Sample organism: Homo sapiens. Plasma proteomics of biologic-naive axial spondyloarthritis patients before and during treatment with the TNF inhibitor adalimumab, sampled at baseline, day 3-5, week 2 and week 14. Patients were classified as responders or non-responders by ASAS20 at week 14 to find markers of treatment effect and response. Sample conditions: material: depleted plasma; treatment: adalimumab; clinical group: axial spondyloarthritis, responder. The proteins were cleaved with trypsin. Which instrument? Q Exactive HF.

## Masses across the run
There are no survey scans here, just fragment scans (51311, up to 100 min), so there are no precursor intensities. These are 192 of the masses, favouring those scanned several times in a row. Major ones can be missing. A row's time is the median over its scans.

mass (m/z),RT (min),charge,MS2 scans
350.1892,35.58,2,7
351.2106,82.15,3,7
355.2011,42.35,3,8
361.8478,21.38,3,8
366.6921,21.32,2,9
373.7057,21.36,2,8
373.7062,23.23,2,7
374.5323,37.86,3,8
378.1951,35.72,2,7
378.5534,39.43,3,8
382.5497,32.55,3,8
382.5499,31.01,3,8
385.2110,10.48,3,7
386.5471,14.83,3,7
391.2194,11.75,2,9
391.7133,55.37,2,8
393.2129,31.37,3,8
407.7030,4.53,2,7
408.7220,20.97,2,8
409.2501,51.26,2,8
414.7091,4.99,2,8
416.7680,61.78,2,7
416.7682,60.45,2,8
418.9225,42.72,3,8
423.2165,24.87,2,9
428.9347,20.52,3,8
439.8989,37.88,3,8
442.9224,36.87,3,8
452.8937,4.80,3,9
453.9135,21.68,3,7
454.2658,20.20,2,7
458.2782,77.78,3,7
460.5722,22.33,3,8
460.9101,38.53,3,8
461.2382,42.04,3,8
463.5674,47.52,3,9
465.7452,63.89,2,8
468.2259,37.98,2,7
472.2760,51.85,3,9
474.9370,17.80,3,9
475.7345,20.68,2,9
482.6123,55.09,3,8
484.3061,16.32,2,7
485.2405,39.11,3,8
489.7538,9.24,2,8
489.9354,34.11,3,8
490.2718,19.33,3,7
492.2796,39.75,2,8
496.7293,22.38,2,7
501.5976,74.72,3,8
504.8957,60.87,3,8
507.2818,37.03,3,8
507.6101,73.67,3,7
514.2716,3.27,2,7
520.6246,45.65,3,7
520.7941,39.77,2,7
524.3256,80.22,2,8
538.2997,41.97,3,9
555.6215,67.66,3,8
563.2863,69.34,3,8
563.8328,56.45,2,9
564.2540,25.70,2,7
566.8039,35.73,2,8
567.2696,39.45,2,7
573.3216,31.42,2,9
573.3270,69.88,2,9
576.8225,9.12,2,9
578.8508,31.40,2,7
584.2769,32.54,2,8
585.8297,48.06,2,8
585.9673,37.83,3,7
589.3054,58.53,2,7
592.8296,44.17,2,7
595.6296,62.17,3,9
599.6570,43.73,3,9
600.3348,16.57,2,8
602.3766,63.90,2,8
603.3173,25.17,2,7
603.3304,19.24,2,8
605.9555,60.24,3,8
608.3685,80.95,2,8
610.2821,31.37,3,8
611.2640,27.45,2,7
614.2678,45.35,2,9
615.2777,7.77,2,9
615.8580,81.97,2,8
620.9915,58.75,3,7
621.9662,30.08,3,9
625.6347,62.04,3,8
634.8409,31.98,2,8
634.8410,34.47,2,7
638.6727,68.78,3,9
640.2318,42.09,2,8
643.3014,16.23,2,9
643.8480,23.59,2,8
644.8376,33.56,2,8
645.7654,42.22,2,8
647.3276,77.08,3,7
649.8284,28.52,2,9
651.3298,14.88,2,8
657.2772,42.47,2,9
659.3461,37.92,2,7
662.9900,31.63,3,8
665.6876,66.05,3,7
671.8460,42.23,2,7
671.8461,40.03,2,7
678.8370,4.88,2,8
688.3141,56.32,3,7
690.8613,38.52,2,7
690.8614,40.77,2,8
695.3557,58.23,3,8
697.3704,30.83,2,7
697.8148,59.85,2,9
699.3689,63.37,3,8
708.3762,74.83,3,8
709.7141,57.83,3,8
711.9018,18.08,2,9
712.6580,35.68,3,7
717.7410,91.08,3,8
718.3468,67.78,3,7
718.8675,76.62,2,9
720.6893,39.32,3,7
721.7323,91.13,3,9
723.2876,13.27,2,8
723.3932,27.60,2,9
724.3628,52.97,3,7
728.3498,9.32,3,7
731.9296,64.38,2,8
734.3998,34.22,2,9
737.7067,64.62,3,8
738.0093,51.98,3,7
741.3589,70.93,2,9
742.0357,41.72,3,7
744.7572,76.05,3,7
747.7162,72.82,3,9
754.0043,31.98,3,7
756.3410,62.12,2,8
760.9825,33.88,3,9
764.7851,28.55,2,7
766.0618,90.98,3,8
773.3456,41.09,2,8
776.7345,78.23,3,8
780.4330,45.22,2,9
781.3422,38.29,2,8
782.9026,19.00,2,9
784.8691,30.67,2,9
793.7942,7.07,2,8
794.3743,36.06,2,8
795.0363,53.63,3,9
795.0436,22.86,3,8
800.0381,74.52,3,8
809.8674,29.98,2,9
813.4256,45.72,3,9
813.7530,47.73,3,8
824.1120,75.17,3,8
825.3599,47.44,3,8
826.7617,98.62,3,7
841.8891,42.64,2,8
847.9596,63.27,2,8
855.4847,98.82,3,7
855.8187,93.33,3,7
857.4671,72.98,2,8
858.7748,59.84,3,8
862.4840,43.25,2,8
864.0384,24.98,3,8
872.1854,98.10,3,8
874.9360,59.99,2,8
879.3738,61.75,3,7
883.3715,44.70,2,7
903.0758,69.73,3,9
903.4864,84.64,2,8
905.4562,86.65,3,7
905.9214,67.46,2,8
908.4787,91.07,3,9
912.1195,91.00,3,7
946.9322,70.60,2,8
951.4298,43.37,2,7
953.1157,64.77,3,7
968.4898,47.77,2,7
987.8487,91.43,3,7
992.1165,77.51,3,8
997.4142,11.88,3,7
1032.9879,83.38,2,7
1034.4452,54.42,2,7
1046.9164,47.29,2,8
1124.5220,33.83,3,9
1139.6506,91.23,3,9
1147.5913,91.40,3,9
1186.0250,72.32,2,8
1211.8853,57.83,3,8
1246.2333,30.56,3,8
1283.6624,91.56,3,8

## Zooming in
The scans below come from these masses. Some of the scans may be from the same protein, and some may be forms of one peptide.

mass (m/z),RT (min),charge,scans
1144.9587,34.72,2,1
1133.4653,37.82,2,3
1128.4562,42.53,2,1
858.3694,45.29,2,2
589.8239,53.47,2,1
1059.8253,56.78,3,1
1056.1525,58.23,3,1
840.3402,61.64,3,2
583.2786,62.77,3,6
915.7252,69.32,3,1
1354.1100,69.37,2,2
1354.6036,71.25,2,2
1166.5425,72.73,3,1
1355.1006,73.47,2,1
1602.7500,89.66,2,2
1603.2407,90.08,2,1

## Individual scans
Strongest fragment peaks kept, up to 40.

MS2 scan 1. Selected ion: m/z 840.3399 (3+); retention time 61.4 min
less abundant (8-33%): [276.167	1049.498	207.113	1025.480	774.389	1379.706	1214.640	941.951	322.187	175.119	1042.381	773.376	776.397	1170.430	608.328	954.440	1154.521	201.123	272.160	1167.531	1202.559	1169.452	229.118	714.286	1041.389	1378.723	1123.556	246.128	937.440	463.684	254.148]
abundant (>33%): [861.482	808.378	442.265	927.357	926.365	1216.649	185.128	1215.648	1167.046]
Possible peptides:
#1 EVVSLTEAC(+57.02)C(+57.02)AEGADPDC(+57.02)YDTR picked at isotope +1 | very weak
Fragment ions: 175.12 y1, 201.12 a2, 229.12 b2, 276.17 y2, 463.68 y7++, 714.29 y5, 926.37 y7, 1041.39 y8, 1169.45 y10

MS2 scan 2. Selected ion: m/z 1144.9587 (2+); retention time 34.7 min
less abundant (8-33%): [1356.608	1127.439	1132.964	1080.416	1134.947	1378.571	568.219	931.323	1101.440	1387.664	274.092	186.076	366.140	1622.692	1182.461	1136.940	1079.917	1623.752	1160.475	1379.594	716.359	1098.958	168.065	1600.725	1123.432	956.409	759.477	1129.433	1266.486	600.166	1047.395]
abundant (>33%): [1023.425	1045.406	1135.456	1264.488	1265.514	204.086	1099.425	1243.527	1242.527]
Possible peptides:
#1 SC(+57.02)ESNSPFPVHPGTAEC(+57.02)C(+57.02)TK with an aluminium ion in place of three protons (+23.958 Da); the site is not settled | weak
Fragment ions: 568.22 y4, 1023.43 y9, 1101.44 y19++, 1129.43 b10, 1160.48 y10, 1242.53 y11-NH3, 1243.53 y11-NH3 iso1, 1266.49 b11, 1356.61 y12, 1600.73 y14

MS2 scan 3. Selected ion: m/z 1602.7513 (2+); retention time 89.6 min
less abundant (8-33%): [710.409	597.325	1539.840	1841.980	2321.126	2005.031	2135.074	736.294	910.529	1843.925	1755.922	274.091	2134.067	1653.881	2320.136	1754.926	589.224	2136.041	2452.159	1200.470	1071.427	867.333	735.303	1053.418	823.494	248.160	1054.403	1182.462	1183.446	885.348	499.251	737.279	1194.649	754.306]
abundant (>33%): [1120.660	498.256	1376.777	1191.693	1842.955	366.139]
Possible peptides:
#1 EYAN(+0.98)QFMWEYSTNYGQAPLSLLVSYTK | weak
#2 EYANQ(+0.98)FMWEYSTNYGQAPLSLLVSYTK | weak
Fragment ions, assuming the first: 248.16 y2, 498.26 y4, 589.22 b5-H2O, 597.33 y5, 710.41 y6, 736.29 b6-H2O, 737.28 b6-NH3, 754.31 b6, 823.49 y7, 867.33 b7-H2O, 885.35 b7, 910.53 y8, 1053.42 b8-H2O, 1054.40 b8-NH3, 1071.43 b8, 1120.66 y10, 1182.46 b9-H2O, 1183.45 b9-NH3, 1191.69 y11, 1200.47 b9, 1376.78 y13, 1539.84 y14, 1653.88 y15, 1754.93 y16, 1755.92 y16 iso1, 1841.98 y17, 2005.03 y18, 2134.07 y19, 2135.07 y19 iso1, 2320.14 y20, 2321.13 y20 iso1

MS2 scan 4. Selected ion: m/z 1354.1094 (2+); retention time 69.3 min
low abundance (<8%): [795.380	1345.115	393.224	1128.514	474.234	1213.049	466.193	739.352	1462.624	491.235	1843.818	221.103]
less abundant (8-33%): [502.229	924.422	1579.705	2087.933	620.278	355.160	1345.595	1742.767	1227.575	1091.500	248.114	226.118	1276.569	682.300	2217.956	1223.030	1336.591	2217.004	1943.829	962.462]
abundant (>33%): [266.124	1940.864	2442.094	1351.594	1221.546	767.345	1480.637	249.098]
Possible peptides:
#1 HQPQEFPTYVEPTNDEIC(+57.02)EAFR | very strong
Fragment ions: 226.12 int. QP, 248.11 b2-H2O, 249.10 b2-NH3, 266.12 b2, 355.16 int. PQE, 393.22 y3, 491.24 b4, 502.23 int. PQEF, 620.28 b5, 682.30 y5, 739.35 a6, 767.35 b6, 795.38 y6, 924.42 y7, 1128.51 b9, 1221.55 y20++, 1227.58 b10, 1276.57 y21-H2O++, 1345.60 p-NH3++, 1351.59 y11, 1462.62 y12-H2O, 1480.64 y12, 1579.71 y13, 1742.77 y14, 1843.82 y15, 1940.86 y16, 2087.93 y17, 2442.09 y20

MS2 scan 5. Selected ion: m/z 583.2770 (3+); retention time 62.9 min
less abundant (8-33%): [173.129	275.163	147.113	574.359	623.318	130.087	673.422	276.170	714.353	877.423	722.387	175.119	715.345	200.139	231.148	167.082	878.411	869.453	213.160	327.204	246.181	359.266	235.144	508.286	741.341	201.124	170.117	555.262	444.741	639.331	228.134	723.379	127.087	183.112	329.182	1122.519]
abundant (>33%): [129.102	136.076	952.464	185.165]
Possible peptides:
#1 KFPSGTFEQVSQLVK plus an iron(III) ion in place of three protons (+52.911 Da), site not determined | weak
Fragment ions: 129.10 y1-H2O, 130.09 y1-NH3, 147.11 y1, 246.18 y2, 276.17 b2, 359.27 y3, 574.36 y5, 673.42 y6

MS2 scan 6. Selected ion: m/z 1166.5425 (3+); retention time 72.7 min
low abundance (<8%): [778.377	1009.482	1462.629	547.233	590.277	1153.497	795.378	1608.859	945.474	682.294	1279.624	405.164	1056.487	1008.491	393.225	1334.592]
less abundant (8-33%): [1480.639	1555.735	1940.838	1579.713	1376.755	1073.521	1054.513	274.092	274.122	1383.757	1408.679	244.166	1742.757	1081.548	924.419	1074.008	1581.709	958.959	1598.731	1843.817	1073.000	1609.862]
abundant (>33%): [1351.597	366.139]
Possible peptides:
#1 LC(+57.02)MAALKHQ(+0.98)PQEFPTYVEPTNDEIC(+57.02)EAFR picked at isotope +2 | strong
Fragment ions: 274.12 b2, 393.23 y3, 405.16 b3, 547.23 b5, 682.29 y5, 778.38 b13++, 795.38 y6, 924.42 y7, 958.96 b16++, 1008.49 b17++, 1054.51 b9, 1073.00 b18++, 1153.50 y9, 1279.62 b11, 1334.59 y11-NH3, 1351.60 y11, 1408.68 b12, 1462.63 y12-H2O, 1480.64 y12, 1555.74 b13, 1579.71 y13, 1742.76 y14, 1843.82 y15, 1940.84 y16

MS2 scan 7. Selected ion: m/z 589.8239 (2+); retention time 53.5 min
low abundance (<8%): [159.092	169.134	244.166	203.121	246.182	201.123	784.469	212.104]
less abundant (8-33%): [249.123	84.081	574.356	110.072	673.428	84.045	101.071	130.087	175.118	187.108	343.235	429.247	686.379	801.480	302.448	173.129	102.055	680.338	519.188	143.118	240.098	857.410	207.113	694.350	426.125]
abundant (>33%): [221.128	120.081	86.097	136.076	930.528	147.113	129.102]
Possible peptides:
#1 TFEQVSQLVK | very strong
Fragment ions: 84.05 Imm-E-H2O, 84.08 Imm-K-NH3, 86.10 Imm-L/I, 101.07 Imm-Q, 102.06 Imm-E, 120.08 Imm-F, 129.10 y1-H2O, 130.09 y1-NH3, 147.11 y1, 187.11 int. VS, 221.13 a2, 246.18 y2, 249.12 b2, 574.36 y5, 673.43 y6, 784.47 y7-NH3, 801.48 y7, 930.53 y8

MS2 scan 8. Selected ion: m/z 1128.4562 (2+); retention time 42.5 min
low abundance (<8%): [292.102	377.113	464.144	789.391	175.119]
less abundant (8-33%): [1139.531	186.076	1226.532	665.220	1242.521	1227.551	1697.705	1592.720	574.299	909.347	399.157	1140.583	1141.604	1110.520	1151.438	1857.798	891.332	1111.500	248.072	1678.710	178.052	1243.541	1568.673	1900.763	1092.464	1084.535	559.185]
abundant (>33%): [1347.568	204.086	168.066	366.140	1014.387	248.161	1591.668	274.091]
Possible peptides:
#1 SC(+57.02)ESNSPFPVHPGTAEC(+57.02)C(+47.98)TK | strong
Fragment ions: 248.07 b2, 248.16 y2, 377.11 b3, 399.16 y3, 464.14 b4, 559.19 y4, 665.22 b6, 891.33 b8-H2O, 909.35 b8, 1014.39 y9, 1151.44 y10, 1242.52 b11, 1347.57 y12, 1568.67 b15, 1591.67 y14, 1678.71 y15, 1697.71 b16

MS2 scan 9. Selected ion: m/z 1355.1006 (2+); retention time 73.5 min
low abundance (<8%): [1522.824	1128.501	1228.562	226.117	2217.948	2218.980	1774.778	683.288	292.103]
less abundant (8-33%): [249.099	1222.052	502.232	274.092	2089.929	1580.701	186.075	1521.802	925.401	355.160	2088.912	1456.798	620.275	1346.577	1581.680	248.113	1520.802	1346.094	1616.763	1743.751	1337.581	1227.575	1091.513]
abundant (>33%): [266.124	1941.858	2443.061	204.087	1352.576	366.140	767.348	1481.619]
Possible peptides:
#1 HQPQEFPTYVEPTN(+0.98)DEIC(+57.02)EAFR picked at isotope +1 | strong
Fragment ions: 226.12 int. QP, 248.11 b2-H2O, 249.10 b2-NH3, 266.12 b2, 355.16 int. PQE, 502.23 int. PQEF, 620.28 b5, 767.35 b6, 1128.50 b9, 1222.05 y20++, 1227.58 b10, 1346.09 p-NH3++, 1352.58 y11, 1481.62 y12, 1580.70 y13, 1743.75 y14, 1941.86 y16, 2088.91 y17, 2089.93 y17 iso1, 2217.95 y18, 2443.06 y20

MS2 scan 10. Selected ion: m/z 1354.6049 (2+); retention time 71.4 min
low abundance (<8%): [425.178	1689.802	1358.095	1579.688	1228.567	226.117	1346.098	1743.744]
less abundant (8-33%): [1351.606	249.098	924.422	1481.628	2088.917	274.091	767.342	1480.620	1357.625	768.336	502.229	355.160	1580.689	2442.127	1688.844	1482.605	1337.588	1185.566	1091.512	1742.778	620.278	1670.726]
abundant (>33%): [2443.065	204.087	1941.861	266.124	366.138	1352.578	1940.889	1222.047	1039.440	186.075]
Compared with scan 4, this peptide measures about 0.99 Da heavier. Shared peaks include scan 4's b2, b5, b6 and y7. Shifted by that mass: that scan's y11 to 1352.58, y12 to 1481.63, y13 to 1580.69, y14 to 1743.74, y16 to 1941.86.
Possible peptides:
#1 HQPQEFPTYVEPTN(+0.98)DEIC(+57.02)EAFR | strong
Fragment ions: 226.12 int. QP, 249.10 b2-NH3, 266.12 b2, 355.16 int. PQE, 502.23 int. PQEF, 620.28 b5, 767.34 b6, 924.42 y7, 1039.44 y8, 1222.05 y20++, 1346.10 p-NH3++, 1352.58 y11, 1481.63 y12, 1580.69 y13, 1743.74 y14, 1941.86 y16, 2088.92 y17, 2443.07 y20

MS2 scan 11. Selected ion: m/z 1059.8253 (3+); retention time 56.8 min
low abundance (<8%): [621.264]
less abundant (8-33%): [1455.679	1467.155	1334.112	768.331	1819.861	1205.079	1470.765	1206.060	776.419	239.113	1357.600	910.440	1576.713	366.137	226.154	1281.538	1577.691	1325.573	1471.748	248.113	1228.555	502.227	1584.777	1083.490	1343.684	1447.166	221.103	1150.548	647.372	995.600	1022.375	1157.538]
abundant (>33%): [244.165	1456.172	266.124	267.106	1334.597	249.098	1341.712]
Possible peptides:
#1 HQ(+0.98)PQEFPTYVEPTNDEIC(+57.02)EAFRKDPK picked at isotope +1 | strong
Fragment ions: 226.15 y2-H2O, 239.11 a2, 244.17 y2, 249.10 b2-H2O, 267.11 b2, 502.23 int. PQEF, 621.26 b5, 768.33 b6, 910.44 y15++, 1150.55 y9, 1205.08 y20++, 1228.56 b10, 1334.11 y22-H2O++, 1334.60 y22-NH3++, 1357.60 b11, 1447.17 y24-NH3++, 1455.68 y24++, 1456.17 y24++ iso1, 1467.16 b24++, 1819.86 y15

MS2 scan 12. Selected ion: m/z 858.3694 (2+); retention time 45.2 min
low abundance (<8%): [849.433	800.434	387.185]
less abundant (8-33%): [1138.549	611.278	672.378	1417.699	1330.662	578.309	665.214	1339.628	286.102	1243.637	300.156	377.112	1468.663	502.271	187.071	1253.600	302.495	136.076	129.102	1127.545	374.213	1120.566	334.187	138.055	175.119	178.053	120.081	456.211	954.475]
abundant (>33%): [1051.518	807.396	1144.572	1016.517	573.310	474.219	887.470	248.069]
Compared with scan 8, the neutral mass is about 540.17 Da lighter. The peaks in common include scan 8's b2, b3 and b6. Shifted by that mass: that scan's y9 to 474.22 (y5 here), y10 to 611.28 (y6 here), y12 to 807.40 (y8 here), y14 to 1051.52 (y10 here), y15 to 1138.55 (y11 here).
Possible peptides:
#1 SC(+57.02)ESNSPFPVHPGTAE | very strong
Fragment ions: 120.08 Imm-F, 248.07 b2, 334.19 int. PVH, 377.11 b3, 456.21 y5-H2O, 474.22 y5, 578.31 int. PFPVH, 611.28 y6, 665.21 b6, 807.40 y8, 954.48 y9, 1051.52 y10, 1138.55 y11, 1339.63 y13, 1468.66 y14

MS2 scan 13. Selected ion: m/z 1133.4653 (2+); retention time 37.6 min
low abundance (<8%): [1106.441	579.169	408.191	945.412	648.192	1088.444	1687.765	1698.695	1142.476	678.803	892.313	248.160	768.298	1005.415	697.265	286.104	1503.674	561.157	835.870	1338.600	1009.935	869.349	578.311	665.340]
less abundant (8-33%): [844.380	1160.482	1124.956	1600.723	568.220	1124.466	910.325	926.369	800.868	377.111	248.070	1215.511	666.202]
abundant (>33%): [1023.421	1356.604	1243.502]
Against scan 8, the neutral mass is about 10.02 Da heavier. The peaks in common include that scan's b2, b3 and y2.
Possible peptides:
#1 SC(+57.02)ESN(+0.98)SPFPVHPGTAEC(+57.02)C(+57.02)TK | very strong
Fragment ions: 248.07 b2, 248.16 y2, 377.11 b3, 408.19 y3, 561.16 b5-H2O, 568.22 y4, 578.31 int. PFPVH, 579.17 b5, 648.19 b6-H2O, 666.20 b6, 678.80 y12++, 697.27 y5, 768.30 y6, 800.87 y14++, 835.87 y15-NH3++, 844.38 y15++, 869.35 y7, 892.31 b8-H2O, 910.33 b8, 926.37 y8, 945.41 y17++, 1005.42 y9-H2O, 1009.94 y18++, 1023.42 y9, 1088.44 b10-H2O, 1106.44 b10, 1124.47 p-H2O++, 1124.96 p-NH3++, 1142.48 y10-H2O, 1160.48 y10, 1215.51 a11, 1243.50 b11, 1338.60 y12-H2O, 1356.60 y12, 1503.67 y13, 1600.72 y14, 1687.77 y15, 1698.70 b16

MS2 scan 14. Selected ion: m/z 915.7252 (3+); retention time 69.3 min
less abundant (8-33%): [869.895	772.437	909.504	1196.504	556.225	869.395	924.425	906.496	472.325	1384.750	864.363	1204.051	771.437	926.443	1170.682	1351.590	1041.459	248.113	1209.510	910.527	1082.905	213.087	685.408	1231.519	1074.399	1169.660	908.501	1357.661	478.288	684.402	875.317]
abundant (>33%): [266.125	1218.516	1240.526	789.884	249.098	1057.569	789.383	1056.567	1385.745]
Possible peptides: unassigned

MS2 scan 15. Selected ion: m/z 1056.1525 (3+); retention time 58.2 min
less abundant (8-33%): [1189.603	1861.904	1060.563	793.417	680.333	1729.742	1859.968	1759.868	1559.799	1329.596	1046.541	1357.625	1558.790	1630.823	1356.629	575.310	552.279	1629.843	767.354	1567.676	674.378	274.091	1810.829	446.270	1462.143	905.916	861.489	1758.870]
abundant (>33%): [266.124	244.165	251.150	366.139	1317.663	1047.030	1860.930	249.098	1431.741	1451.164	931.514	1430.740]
Possible peptides:
#1 HQPQEFPTYVEPTNDEIC(+47.98)EAFRKDPK | very weak
Fragment ions: 244.17 y2, 249.10 b2-NH3, 266.12 b2, 767.35 b6, 861.49 y7, 905.92 y15++, 1329.60 y22-H2O++, 1356.63 b11, 1357.63 b11 iso1, 1451.16 y24++, 1462.14 b24++, 1810.83 y15

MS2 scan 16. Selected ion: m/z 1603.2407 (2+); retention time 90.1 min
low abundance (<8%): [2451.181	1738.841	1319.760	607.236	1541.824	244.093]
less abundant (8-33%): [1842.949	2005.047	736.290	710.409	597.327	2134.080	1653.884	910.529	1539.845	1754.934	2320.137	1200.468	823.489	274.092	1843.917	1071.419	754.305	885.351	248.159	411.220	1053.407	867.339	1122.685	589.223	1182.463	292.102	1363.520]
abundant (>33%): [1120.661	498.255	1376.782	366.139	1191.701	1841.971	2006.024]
Possible peptides:
#1 EYAN(+0.98)QFMWEYSTNYGQAPLSLLVSYTK picked at isotope +1 | moderate
#2 EYANQ(+0.98)FMWEYSTNYGQAPLSLLVSYTK picked at isotope +1 | very weak
Fragment ions, assuming the first: 244.09 int. N(+0.98)Q, 248.16 y2, 411.22 y3, 498.26 y4, 589.22 b5-H2O, 597.33 y5, 607.24 b5, 710.41 y6, 736.29 b6-H2O, 754.31 b6, 823.49 y7, 867.34 b7-H2O, 885.35 b7, 910.53 y8, 1053.41 b8-H2O, 1071.42 b8, 1120.66 y10, 1182.46 b9-H2O, 1191.70 y11, 1200.47 b9, 1319.76 y12, 1363.52 b10, 1376.78 y13, 1539.85 y14, 1653.88 y15, 1754.93 y16, 1841.97 y17, 2005.05 y18, 2134.08 y19, 2320.14 y20, 2451.18 y21

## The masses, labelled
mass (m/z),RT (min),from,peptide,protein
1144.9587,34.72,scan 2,SC(+57.02)ESNSPFPVHPGTAEC(+57.02)C(+57.02)TK + an aluminium ion in place of three protons (+23.958 Da) (site open) (only a guess),"GC, if the peptide is right"
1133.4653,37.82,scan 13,SC(+57.02)ESN(+0.98)SPFPVHPGTAEC(+57.02)C(+57.02)TK,GC
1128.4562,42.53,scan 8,SC(+57.02)ESNSPFPVHPGTAEC(+57.02)C(+47.98)TK,GC
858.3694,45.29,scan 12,SC(+57.02)ESNSPFPVHPGTAE,GC
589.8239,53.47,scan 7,TFEQVSQLVK,GC
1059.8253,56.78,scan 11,HQ(+0.98)PQEFPTYVEPTNDEIC(+57.02)EAFRKDPK picked at isotope +1,GC
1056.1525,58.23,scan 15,HQPQEFPTYVEPTNDEIC(+47.98)EAFRKDPK (only a guess),"GC, if the peptide is right"
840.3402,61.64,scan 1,EVVSLTEAC(+57.02)C(+57.02)AEGADPDC(+57.02)YDTR picked at isotope +1 (only a guess),"GC, if the peptide is right"
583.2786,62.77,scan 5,"KFPSGTFEQVSQLVK and an iron(III) ion in place of three protons (+52.911 Da), position not fixed by the fragments (only a guess)","GC, if the peptide is right"
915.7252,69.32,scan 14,not assigned,-
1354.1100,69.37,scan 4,HQPQEFPTYVEPTNDEIC(+57.02)EAFR,GC
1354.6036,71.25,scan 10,HQPQEFPTYVEPTN(+0.98)DEIC(+57.02)EAFR,GC
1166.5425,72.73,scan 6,LC(+57.02)MAALKHQ(+0.98)PQEFPTYVEPTNDEIC(+57.02)EAFR picked at isotope +2,GC
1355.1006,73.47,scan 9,HQPQEFPTYVEPTN(+0.98)DEIC(+57.02)EAFR picked at isotope +1,GC
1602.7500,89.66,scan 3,EYAN(+0.98)QFMWEYSTNYGQAPLSLLVSYTK (site uncertain),GC
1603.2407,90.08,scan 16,EYAN(+0.98)QFMWEYSTNYGQAPLSLLVSYTK picked at isotope +1 (uncertain),GC

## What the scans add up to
- Scans 3, 4, 6, 7, 8, 9, 10, 11, 12, 13 and 16: 7 peptides of Vitamin D-binding protein (GC, P02774). These scans cover residues 56-65, 95-114 and 121-180 of its 474 residues. Scans 1, 2, 5 and 15 may belong here too.